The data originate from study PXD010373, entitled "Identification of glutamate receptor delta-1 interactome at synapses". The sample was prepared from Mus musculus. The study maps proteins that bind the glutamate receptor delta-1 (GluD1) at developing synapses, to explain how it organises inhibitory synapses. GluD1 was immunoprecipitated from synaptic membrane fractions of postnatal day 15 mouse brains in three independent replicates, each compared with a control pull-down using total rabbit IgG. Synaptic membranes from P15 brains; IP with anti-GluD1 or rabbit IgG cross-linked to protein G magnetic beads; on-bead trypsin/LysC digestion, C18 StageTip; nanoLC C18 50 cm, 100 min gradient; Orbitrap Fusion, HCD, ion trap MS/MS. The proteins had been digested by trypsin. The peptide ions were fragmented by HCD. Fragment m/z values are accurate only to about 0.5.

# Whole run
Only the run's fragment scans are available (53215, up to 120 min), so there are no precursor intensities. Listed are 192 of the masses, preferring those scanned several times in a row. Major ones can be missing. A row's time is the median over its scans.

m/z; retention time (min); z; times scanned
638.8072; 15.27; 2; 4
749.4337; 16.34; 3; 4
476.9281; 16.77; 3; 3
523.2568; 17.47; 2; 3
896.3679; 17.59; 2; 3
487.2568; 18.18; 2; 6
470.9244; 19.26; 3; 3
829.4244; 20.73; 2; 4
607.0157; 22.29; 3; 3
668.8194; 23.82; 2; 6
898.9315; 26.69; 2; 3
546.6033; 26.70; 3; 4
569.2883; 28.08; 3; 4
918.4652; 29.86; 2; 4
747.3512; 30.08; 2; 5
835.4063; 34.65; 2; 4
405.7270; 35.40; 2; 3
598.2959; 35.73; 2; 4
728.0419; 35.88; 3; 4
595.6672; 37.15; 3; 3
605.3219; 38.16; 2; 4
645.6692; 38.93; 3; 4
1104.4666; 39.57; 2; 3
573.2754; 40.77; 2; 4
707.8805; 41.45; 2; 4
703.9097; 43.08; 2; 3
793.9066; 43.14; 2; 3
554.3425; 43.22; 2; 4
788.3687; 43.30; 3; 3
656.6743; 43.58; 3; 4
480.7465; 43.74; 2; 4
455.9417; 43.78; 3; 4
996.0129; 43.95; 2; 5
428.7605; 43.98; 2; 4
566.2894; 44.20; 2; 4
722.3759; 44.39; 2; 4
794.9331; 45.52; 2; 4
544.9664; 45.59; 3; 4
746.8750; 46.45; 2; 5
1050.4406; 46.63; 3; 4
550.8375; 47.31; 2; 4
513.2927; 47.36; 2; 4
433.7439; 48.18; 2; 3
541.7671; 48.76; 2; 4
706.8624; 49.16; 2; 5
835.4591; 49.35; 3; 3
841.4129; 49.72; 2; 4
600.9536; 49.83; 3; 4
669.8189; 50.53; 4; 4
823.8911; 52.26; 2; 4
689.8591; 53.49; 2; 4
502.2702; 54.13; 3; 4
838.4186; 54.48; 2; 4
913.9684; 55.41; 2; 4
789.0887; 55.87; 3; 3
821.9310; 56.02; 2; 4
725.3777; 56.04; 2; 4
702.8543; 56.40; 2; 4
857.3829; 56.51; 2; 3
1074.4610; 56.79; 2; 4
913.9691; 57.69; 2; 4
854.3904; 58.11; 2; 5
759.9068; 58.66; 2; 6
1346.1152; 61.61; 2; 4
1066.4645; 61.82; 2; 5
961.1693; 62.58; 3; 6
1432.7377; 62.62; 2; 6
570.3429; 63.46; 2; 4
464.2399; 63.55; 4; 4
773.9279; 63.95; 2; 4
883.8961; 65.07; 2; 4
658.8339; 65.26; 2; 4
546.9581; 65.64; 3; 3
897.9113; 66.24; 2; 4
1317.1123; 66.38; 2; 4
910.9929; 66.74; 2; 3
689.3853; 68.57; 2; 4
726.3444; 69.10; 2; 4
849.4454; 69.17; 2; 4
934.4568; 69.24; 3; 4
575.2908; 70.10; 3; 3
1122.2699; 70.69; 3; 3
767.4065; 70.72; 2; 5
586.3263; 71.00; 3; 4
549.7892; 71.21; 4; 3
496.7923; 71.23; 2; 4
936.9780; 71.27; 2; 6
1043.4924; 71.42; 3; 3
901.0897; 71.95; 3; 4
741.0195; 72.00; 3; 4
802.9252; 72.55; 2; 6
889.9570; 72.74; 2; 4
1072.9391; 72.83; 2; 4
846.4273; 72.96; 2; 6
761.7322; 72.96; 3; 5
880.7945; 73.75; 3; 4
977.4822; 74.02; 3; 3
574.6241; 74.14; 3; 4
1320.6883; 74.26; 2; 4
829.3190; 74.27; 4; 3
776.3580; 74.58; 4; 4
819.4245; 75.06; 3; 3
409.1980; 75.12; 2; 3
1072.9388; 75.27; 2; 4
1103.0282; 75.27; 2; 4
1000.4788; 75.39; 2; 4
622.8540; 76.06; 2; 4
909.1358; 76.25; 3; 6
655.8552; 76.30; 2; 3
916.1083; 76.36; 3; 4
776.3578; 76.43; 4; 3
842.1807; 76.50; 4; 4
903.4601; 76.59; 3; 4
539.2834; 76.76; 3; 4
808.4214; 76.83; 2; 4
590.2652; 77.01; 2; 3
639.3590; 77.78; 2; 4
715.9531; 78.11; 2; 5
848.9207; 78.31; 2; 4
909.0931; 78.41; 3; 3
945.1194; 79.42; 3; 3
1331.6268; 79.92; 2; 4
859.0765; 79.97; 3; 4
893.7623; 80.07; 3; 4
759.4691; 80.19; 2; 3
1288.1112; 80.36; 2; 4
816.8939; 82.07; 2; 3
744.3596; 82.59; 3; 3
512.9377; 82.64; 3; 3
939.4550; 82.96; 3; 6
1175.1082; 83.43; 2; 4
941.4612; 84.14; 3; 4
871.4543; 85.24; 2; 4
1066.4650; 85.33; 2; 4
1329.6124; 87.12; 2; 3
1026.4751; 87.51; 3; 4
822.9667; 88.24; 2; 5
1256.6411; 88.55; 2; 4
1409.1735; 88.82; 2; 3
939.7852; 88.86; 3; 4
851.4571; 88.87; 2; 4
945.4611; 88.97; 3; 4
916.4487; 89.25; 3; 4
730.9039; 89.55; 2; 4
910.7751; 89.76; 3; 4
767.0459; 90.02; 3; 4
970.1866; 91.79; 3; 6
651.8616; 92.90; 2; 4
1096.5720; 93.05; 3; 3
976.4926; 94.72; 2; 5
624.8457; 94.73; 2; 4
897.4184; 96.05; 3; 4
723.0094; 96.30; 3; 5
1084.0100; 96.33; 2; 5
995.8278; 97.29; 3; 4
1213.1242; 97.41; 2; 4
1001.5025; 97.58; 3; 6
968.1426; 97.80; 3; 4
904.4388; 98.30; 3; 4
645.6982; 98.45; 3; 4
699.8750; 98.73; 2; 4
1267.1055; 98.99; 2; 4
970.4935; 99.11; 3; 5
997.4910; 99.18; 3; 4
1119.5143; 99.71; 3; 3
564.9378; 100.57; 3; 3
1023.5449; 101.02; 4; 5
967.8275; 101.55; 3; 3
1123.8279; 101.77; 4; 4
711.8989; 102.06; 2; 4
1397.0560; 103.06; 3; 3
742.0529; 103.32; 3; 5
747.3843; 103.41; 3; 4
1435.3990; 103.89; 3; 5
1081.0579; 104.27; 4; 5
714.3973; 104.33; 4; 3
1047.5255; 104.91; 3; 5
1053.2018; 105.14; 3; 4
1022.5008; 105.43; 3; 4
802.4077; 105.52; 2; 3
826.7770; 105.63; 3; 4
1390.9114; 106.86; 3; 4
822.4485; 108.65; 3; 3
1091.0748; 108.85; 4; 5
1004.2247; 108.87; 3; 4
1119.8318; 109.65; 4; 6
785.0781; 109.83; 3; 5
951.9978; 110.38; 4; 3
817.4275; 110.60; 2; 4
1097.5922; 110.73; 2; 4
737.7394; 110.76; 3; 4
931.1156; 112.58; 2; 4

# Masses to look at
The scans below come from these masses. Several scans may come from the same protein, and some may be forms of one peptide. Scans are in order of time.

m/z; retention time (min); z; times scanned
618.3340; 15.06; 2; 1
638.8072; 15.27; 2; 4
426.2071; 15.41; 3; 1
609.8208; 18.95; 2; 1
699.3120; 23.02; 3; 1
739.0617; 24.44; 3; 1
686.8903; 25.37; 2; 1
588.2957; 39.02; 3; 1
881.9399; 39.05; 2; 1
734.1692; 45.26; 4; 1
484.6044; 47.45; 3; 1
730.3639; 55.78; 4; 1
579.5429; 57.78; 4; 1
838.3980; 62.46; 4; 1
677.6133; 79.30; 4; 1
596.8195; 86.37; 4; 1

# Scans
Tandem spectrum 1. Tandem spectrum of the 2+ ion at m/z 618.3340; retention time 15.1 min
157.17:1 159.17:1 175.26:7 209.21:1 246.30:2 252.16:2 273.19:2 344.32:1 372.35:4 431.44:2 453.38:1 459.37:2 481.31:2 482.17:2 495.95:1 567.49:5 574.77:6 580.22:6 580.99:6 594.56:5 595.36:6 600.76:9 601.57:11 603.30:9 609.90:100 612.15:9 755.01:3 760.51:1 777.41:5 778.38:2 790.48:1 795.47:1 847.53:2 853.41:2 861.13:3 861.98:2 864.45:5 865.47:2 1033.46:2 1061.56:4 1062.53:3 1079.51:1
Match: QSRSPLPSHAR
Confidence: 0.99
What each peak is: 175.26 = y1, 777.41 = y7, 567.49 = y5, 864.45 = y8, 1061.56 = b10, 372.35 = b3, 1062.53 = b10 M+1, 778.38 = y7 M+1, 865.47 = y8 M+1, 459.37 = b4, 246.30 = y2

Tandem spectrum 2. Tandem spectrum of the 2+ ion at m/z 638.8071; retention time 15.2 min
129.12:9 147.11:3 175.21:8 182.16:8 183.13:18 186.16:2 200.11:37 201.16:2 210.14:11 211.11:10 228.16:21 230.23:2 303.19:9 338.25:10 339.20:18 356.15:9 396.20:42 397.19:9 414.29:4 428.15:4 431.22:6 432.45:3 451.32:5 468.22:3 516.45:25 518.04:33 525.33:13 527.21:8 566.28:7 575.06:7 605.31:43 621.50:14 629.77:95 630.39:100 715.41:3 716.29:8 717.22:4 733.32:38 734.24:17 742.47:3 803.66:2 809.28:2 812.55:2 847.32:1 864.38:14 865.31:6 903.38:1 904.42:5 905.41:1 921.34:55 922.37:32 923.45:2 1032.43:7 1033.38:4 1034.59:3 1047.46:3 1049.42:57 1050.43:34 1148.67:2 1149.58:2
Match: QVQGMQSSQQR
Confidence: 0.99
What each peak is: 629.77 = precursor-18^2, 1049.42 = y9, 921.34 = y8, 605.31 = y5, 396.20 = b4-17, 733.32 = y6, 200.11 = a2, 1050.43 = y9 M+1, 922.37 = y8 M+1, 516.45 = y9-18^2, 228.16 = b2, 339.20 = b3-17, 734.24 = y6 M+1, 864.38 = y7, 525.33 = y9^2, 210.14 = b2-18, 338.25 = b3-18, 303.19 = y2, 397.19 = b4-17 M+1, 356.15 = b3, 175.21 = y1, 527.21 = b5-17, 716.29 = y6-17, 1032.43 = y9-17, 431.22 = y3, 865.31 = y7 M+1, 904.42 = y8-17, 1033.38 = y9-17 M+1, 414.29 = y3-17, 717.22 = y6-17 M+1, 715.41 = y6-18, 847.32 = y7-17, 905.41 = y8-17 M+1, 903.38 = y8-18

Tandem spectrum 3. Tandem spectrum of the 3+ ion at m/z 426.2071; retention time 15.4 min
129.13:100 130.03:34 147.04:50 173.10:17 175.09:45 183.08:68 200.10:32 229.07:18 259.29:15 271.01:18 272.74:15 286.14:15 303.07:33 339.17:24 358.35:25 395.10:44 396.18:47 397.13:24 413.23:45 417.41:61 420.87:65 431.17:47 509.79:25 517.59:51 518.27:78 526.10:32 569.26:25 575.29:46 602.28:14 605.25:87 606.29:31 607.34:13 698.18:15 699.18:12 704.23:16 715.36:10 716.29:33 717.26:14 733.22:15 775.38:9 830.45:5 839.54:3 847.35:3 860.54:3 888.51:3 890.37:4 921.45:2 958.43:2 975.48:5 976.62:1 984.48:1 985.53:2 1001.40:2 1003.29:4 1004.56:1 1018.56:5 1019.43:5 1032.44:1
The same neutral mass as scan 2, at another charge and at about the same time. Shared peaks include scan 2's y1, y3, y5, y6 and y8.
Match: QVQGMQSSQQR
Confidence: 0.99
What each peak is: 605.25 = y5, 518.27 = y4, 431.17 = y3, 396.18 = b4-17, 413.23 = b4, 175.09 = y1, 303.07 = y2 or y5^2, 200.10 = a2, 606.29 = y5 M+1, 358.35 = y6-18^2, 339.17 = b3-17, 286.14 = y2-17, 733.22 = y6, 272.74 = b5^2, 715.36 = y6-18, 847.35 = y7-17, 921.45 = y8

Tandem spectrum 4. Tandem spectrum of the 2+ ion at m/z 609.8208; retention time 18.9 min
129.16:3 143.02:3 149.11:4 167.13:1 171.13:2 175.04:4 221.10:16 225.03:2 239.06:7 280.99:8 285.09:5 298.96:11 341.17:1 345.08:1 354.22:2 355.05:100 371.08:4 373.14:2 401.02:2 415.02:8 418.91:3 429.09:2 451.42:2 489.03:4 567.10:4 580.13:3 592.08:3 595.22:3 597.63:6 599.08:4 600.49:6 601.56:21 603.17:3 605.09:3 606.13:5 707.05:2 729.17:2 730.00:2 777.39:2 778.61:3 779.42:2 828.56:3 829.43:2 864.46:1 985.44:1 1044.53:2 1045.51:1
Against scan 1, the neutral mass is about 17.03 Da lighter. The peaks in common include that scan's y1, y5 and y7. Moved by the same mass: scan 1's b3 to 355.05.
Match: [Gln->pyro-Glu]-QSRSPLPSHAR
Confidence: 0.75
What each peak is: 355.05 = b3, 601.56 = precursor-17^2, 175.04 = y1, 567.10 = y5, 777.39 = y7

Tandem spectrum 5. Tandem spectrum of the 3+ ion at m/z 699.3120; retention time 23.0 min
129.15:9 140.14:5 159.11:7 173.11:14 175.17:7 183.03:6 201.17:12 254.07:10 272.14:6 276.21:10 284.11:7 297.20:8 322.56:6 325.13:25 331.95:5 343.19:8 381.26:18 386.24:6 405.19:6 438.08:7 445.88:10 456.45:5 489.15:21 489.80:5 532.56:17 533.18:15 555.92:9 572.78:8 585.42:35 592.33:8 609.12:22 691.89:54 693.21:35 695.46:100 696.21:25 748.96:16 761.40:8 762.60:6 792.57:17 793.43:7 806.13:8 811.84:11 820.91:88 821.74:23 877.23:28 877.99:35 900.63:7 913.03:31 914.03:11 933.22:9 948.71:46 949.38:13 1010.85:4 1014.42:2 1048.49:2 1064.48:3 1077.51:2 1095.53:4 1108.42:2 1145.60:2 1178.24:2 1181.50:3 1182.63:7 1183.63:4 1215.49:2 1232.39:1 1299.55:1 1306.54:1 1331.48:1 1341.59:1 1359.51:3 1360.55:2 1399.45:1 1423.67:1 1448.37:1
Match: EAAALGSHGSC[Trioxidation]SSEVEKETR
Confidence: 0.90
What each peak is: 820.91 = y15^2, 948.71 = y18^2, 693.21 = precursor-18^3, 585.42 = y16^3, 913.03 = y17^2, 877.23 = y16^2, 325.13 = b4-18, 609.12 = y17^3, 489.15 = y8^2, 381.26 = y6^2, 792.57 = y14^2, 748.96 = y13^2, 533.18 = y4, 173.11 = a2, 201.17 = b2, 811.84 = y15-18^2, 445.88 = y7^2, 254.07 = b3-18, 276.21 = y2, 761.40 = y6, 343.19 = b4, 175.17 = y1, 272.14 = b3, 183.03 = b2-18, 405.19 = y3, 331.95 = y5^2, 456.45 = b5, 1064.48 = y9, 1359.51 = y12, 1014.42 = b11-18, 1360.55 = y12 M+1, 1215.49 = y10

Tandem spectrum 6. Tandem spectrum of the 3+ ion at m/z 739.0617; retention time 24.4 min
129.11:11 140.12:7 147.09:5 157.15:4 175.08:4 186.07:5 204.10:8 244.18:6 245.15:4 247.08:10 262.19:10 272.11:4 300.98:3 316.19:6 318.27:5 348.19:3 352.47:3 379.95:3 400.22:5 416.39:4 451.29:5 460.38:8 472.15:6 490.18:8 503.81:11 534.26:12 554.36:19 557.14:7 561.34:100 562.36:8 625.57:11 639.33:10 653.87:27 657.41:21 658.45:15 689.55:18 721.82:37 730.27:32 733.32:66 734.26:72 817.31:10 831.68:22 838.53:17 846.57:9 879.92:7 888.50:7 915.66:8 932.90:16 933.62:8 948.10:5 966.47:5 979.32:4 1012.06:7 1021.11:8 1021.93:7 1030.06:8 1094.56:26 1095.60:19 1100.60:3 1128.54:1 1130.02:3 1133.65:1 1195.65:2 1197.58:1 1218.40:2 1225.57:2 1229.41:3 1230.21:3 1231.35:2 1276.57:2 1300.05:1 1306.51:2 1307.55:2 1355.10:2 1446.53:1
Match: RRSTAPLHSDQQPVPEQLR
Confidence: 0.99
What each peak is: 561.34 = b10^2, 733.32 = precursor-18^3, 1094.56 = y9, 554.36 = b5-18, 1095.60 = y9 M+1, 689.55 = b12^2, 838.53 = y7, 503.81 = b9^2, 625.57 = b11^2, 129.11 = a1, 1021.11 = b18^2 or y18-18^2, 1030.06 = y18^2, 1012.06 = b18-18^2, 400.22 = b3, 966.47 = y8, 416.39 = y3, 175.08 = y1

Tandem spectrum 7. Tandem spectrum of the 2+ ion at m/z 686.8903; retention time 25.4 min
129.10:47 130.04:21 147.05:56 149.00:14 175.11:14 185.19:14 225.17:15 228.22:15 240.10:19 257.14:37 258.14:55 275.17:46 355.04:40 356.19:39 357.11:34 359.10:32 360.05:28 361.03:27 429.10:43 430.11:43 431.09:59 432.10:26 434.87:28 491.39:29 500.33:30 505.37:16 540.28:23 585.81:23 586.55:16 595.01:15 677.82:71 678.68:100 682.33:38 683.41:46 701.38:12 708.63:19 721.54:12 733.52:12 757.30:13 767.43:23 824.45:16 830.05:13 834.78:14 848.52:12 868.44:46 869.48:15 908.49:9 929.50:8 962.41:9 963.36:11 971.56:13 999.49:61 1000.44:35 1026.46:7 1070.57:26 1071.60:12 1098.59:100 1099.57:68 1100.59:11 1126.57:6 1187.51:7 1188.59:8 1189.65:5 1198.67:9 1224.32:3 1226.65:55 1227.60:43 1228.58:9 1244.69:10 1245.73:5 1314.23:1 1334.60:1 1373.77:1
Match: IALRNQATMVQK
Confidence: 0.99
What each peak is: 1098.59 = b10, 678.68 = precursor-17^2, 677.82 = precursor-18^2, 1099.57 = b10 M+1, 999.49 = b9, 147.05 = y1, 258.14 = y2-17, 1226.65 = b11, 129.10 = y1-18, 275.17 = y2, 868.44 = b8, 1227.60 = b11 M+1, 257.14 = y2-18, 1000.44 = b9 M+1, 500.33 = b9^2, 434.87 = b8^2, 1070.57 = a10, 767.43 = b7, 540.28 = a5, 585.81 = y10-18^2, 505.37 = y4, 869.48 = b8 M+1, 595.01 = y10^2, 185.19 = b2, 971.56 = a9, 1198.67 = a11, 1188.59 = y10, 1189.65 = y10 M+1

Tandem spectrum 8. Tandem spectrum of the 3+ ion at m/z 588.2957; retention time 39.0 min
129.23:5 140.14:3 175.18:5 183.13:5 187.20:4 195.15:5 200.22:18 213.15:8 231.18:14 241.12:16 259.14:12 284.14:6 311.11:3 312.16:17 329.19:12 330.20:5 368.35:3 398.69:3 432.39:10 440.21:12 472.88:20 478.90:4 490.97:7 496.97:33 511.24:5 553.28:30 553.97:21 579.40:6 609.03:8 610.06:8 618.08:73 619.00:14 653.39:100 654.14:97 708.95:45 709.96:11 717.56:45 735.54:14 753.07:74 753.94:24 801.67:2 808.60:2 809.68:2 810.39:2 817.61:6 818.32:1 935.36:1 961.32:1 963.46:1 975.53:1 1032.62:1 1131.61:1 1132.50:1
Match: EEAQAEIEQYRLQR
Confidence: 0.99
What each peak is: 653.39 = y10^2, 753.07 = y12^2, 618.08 = y9^2, 717.56 = y11^2, 496.97 = y7^2, 553.28 = y8^2, 312.16 = b3-18, 241.12 = b2-18, 231.18 = a2, 735.54 = y5, 259.14 = b2, 440.21 = b4-18, 432.39 = y6^2, 609.03 = y9-18^2, 817.61 = y13^2, 175.18 = y1, 511.24 = b5-18, 478.90 = y11^3, 368.35 = y5^2, 808.60 = y13-18^2

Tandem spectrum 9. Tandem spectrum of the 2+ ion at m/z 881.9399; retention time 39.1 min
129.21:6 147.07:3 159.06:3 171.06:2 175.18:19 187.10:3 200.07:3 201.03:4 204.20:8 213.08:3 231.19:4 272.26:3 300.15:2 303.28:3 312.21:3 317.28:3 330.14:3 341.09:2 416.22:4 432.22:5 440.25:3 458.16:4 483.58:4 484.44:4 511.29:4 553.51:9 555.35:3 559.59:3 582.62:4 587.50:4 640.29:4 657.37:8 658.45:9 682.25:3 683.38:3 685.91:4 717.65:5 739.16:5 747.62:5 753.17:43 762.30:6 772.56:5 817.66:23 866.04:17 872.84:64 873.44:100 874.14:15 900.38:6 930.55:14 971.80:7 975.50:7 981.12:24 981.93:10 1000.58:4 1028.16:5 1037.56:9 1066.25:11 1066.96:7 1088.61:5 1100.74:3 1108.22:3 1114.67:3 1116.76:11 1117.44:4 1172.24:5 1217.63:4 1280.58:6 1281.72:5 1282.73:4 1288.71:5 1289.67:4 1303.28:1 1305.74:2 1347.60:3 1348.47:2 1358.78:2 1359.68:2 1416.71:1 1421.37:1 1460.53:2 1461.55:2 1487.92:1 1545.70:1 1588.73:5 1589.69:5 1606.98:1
The same neutral mass as scan 8, at another charge and at about the same time. The peaks in common include that scan's y1, y8^2, y12^2 and y13^2.
Match: EEAQAEIEQYRLQR
Confidence: 0.99
What each peak is: 872.84 = precursor-18^2, 753.17 = y12^2, 817.66 = y13^2, 175.18 = y1, 553.51 = y8^2, 658.45 = b6, 975.50 = y7-17, 900.38 = b8, 1088.61 = y8-17, 1588.73 = b13, 1589.69 = b13 M+1, 1288.71 = y10-17, 458.16 = b4, 1217.63 = y9-17, 1000.58 = a9, 231.19 = a2, 416.22 = y3, 511.29 = b5-18, 640.29 = b6-18, 1289.67 = y10-17 M+1, 555.35 = y4-17, 312.21 = b3-18, 330.14 = b3, 440.25 = b4-18, 1347.60 = b11, 303.28 = y2, 1305.74 = y10, 1348.47 = b11 M+1

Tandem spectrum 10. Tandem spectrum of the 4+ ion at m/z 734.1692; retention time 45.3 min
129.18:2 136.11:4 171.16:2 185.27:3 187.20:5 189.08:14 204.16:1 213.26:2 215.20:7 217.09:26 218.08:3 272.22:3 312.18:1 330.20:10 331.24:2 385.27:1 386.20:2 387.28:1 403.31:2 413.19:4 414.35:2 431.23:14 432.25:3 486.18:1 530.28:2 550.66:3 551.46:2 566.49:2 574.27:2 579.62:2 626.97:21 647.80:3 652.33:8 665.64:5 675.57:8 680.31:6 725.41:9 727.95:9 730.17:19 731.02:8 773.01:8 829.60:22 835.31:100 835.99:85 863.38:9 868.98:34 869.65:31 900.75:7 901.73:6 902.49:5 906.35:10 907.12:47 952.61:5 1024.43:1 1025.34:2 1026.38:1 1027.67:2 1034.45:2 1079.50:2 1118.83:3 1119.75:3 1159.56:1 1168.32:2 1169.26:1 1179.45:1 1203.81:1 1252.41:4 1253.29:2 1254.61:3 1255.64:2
Match: no peptide assigned

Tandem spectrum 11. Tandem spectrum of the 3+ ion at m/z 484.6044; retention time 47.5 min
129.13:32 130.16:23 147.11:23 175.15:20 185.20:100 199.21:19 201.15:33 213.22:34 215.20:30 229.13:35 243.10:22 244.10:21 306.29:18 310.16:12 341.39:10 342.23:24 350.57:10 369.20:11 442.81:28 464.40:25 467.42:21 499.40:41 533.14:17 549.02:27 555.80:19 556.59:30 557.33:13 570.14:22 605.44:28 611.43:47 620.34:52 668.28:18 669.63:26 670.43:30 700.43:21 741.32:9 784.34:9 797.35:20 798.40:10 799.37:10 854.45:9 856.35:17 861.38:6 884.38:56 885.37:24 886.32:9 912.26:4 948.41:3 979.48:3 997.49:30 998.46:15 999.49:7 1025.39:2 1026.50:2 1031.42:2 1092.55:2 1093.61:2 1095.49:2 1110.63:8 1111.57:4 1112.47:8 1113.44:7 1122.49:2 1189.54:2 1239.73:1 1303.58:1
Match: IVELLSETEKYK
Confidence: 0.99
What each peak is: 185.20 = a2, 884.38 = y7, 620.34 = y10^2, 611.43 = y10-18^2, 499.40 = y8^2, 213.22 = b2, 129.13 = y1-18, 997.49 = y8, 442.81 = y7^2, 885.37 = y7 M+1, 342.23 = b3, 147.11 = y1, 797.35 = y6, 555.80 = y9^2, 668.28 = y5, 998.46 = y8 M+1, 310.16 = y2, 798.40 = y6 M+1, 784.34 = b7, 1110.63 = y9, 1111.57 = y9 M+1, 979.48 = y8-18, 1093.61 = y9-17, 1092.55 = y9-18, 1239.73 = y10

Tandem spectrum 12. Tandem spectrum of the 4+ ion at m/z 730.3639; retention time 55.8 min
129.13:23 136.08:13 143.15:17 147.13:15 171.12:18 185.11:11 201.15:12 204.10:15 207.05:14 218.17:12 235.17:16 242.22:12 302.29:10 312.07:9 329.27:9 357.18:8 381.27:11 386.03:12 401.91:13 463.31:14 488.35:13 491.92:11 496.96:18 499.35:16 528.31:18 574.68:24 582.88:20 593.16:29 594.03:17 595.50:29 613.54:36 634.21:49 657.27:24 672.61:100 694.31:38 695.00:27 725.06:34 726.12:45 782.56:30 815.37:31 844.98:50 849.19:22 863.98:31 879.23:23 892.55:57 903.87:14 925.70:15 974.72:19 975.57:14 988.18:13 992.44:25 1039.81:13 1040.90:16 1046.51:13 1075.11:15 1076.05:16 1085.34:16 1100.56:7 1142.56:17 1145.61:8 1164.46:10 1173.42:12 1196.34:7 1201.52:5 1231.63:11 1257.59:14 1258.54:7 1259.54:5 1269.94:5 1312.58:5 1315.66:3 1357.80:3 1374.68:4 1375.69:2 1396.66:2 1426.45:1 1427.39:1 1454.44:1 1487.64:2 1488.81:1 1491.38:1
Match: HNKELQTMLKPGGQVDGDEALEFYAK
Confidence: 0.99
What each peak is: 726.12 = precursor-18^4, 593.16 = b16^3, 657.27 = y5, 129.13 = y1-18, 528.31 = y4, 1142.56 = y10, 235.17 = b2-17, 1085.34 = y20^2 or y9, 1076.05 = y20-18^2, 147.13 = y1, 1075.11 = b20^2, 1257.59 = y11, 136.08 = imm. Y, 1039.81 = b19^2, 201.15 = y2-17, 386.03 = y6^2, 218.17 = y2, 491.92 = b8^2, 381.27 = y3, 329.27 = y5^2, 312.07 = b5^2, 1258.54 = y11 M+1, 1196.34 = b22^2

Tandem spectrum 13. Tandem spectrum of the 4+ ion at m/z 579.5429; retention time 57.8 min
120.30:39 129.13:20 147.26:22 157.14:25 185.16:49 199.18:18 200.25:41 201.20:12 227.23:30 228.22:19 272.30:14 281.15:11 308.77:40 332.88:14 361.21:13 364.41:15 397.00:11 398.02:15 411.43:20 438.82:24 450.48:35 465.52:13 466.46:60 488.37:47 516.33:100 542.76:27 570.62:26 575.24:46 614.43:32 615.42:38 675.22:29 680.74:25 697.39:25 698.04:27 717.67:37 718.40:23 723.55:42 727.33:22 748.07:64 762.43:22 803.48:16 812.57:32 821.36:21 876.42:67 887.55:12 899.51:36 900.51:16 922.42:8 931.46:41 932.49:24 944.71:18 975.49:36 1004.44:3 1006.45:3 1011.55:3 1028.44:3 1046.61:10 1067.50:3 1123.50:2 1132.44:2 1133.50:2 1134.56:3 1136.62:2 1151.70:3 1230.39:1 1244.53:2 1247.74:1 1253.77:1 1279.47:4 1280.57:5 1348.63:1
Match: FQREMETLEDHPIFNPAIK
Confidence: 0.99
What each peak is: 748.07 = y13^2, 575.24 = precursor-18^4, 723.55 = y18^3, 120.30 = imm. F, 899.51 = y8, 450.48 = y8^2, 812.57 = y14^2, 697.39 = y12^2, 147.26 = y1, 821.36 = b6, 411.43 = b6^2, 129.13 = y1-18, 944.71 = b15^2, 803.48 = y14-18^2 or b6-18, 900.51 = y8 M+1, 465.52 = y12^3, 887.55 = b14^2, 281.15 = b4^2, 922.42 = b7, 1280.57 = y11, 1279.47 = b10, 1134.56 = y10-17, 1011.55 = y17-18^2, 1028.44 = b17^2, 1151.70 = y10

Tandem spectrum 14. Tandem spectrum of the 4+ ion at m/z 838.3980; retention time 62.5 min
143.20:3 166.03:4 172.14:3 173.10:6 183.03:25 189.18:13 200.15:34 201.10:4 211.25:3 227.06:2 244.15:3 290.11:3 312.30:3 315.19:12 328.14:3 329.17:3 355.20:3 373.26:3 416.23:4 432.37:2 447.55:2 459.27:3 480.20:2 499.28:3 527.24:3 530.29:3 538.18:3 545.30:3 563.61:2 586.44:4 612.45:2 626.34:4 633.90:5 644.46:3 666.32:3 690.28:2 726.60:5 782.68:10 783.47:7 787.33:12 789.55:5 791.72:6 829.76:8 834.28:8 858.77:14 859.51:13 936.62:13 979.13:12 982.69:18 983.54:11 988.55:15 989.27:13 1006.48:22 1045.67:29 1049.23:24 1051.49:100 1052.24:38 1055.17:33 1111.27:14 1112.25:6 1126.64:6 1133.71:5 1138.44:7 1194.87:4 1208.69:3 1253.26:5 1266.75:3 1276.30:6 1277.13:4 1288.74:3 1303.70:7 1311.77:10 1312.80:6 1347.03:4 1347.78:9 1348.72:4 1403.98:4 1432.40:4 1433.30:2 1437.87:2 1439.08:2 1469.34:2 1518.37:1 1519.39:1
Match: AQDTELAAYLENRQHYQMIQREDQETAV
Confidence: 0.90
What each peak is: 1051.49 = y26^3, 200.15 = b2, 1055.17 = b26^3, 183.03 = b2-17, 936.62 = y23^3, 189.18 = y2, 979.13 = y24^3, 315.19 = b3, 1311.77 = y21^2, 834.28 = precursor-18^4, 1276.30 = y20^2, 1194.87 = y19^2, 1403.98 = y23^2, 416.23 = b4, 545.30 = b5, 530.29 = y5-17, 172.14 = a2, 290.11 = y3, 527.24 = b5-18

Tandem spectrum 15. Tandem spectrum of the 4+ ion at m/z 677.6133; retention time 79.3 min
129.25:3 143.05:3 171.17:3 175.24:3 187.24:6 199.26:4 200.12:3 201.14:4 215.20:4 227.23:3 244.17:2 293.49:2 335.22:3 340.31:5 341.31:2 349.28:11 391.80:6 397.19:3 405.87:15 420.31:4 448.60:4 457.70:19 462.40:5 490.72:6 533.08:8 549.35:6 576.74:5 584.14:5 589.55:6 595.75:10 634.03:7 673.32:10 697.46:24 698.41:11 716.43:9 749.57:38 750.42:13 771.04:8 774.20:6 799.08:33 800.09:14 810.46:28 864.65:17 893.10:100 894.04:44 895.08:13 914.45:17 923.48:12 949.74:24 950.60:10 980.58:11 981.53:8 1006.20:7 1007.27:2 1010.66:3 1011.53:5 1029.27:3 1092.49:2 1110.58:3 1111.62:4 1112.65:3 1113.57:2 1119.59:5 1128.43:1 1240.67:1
Match: ERVLAQLLGMVCEVRPQVHPNYR
Confidence: 0.99
What each peak is: 893.10 = y15^2, 749.57 = y12^2, 799.08 = y13^2, 810.46 = b7, 949.74 = y16^2, 697.46 = b6, 457.70 = y7^2, 864.65 = y14^2, 405.87 = b7^2, 923.48 = b8, 980.58 = b9, 698.41 = b6 M+1, 349.28 = b6^2, 595.75 = y15^3, 673.32 = precursor-18^4, 981.53 = b9 M+1, 1006.20 = y17^2, 549.35 = y4, 462.40 = b8^2, 1011.53 = b18^2, 1111.62 = b10, 175.24 = y1, 1112.65 = b10 M+1, 1010.66 = y8

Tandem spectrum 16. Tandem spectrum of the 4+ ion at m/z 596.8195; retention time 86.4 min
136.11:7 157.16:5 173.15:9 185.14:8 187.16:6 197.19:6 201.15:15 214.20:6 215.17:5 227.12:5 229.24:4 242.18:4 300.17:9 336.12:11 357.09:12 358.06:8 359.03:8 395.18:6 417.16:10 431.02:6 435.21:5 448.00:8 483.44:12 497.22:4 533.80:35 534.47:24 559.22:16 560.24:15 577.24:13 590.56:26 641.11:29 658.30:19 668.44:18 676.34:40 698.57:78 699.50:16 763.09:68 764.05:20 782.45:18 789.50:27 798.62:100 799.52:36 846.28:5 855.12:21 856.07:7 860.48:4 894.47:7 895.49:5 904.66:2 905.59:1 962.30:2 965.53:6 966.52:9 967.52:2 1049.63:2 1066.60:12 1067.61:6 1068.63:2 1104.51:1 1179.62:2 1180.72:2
Match: QIGYDVLAEDTITALLHNNRK
Confidence: 0.99
What each peak is: 798.62 = y14^2, 698.57 = y12^2, 763.09 = y13^2, 676.34 = b6, 533.80 = y9^2, 641.11 = y11^2, 789.50 = b7, 590.56 = y10^2, 855.12 = y15^2, 658.30 = b6-18, 668.44 = y5, 559.22 = b5-18, 577.24 = b5, 483.44 = y8^2, 1066.60 = y9, 417.16 = y3, 448.00 = y7^2, 894.47 = y7, 136.11 = imm. Y, 1067.61 = y9 M+1, 965.53 = y8, 214.20 = a2, 895.49 = y7 M+1, 860.48 = b8, 242.18 = b2, 1179.62 = y10, 1180.72 = y10 M+1, 962.30 = y17^2, 1104.51 = b10

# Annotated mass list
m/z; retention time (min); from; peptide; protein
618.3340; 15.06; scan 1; QSRSPLPSHAR; Mbp
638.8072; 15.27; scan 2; QVQGMQSSQQR; Atp6v1g2
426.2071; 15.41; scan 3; QVQGMQSSQQR; Atp6v1g2
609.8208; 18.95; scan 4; [Gln->pyro-Glu]-QSRSPLPSHAR (uncertain); Mbp, if the peptide is right
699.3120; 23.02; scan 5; EAAALGSHGSC[Trioxidation]SSEVEKETR; Atp6v1g1
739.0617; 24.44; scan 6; RRSTAPLHSDQQPVPEQLR; Dgkz
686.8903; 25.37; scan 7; IALRNQATMVQK; Dgkz
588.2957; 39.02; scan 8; EEAQAEIEQYRLQR; Atp6v1g1
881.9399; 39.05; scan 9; EEAQAEIEQYRLQR; Atp6v1g1
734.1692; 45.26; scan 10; unknown; -
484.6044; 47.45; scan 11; IVELLSETEKYK; Akap9
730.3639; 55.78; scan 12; HNKELQTMLKPGGQVDGDEALEFYAK; Itpr1
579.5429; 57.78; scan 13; FQREMETLEDHPIFNPAIK; Dhx29
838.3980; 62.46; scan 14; AQDTELAAYLENRQHYQMIQREDQETAV; Dgkz
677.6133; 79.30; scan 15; ERVLAQLLGMVCEVRPQVHPNYR; Atp6v1g2
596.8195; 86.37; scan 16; QIGYDVLAEDTITALLHNNRK; Itpr1

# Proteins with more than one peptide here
- Scans 2, 3 and 15: 2 peptides of V-type proton ATPase subunit G 2 (Atp6v1g2, Q9WTT4). These scans cover residues 80-90 and 93-115 of its 118 residues.
- Scans 5, 8 and 9: 2 peptides of V-type proton ATPase subunit G 1 (Atp6v1g1, Q9CR51). These scans cover residues 38-51 and 59-78 of its 118 residues.
- Scans 6, 7 and 14: 3 peptides of Diacylglycerol kinase zeta (Dgkz, Q80UP3). These scans cover residues 614-625, 628-646 and 902-929 of its 929 residues.
- Scans 12 and 16: 2 peptides of Inositol 1,4,5-trisphosphate-gated calcium channel ITPR1 (Itpr1, P11881). These scans cover residues 584-604 and 2165-2190 of its 2749 residues.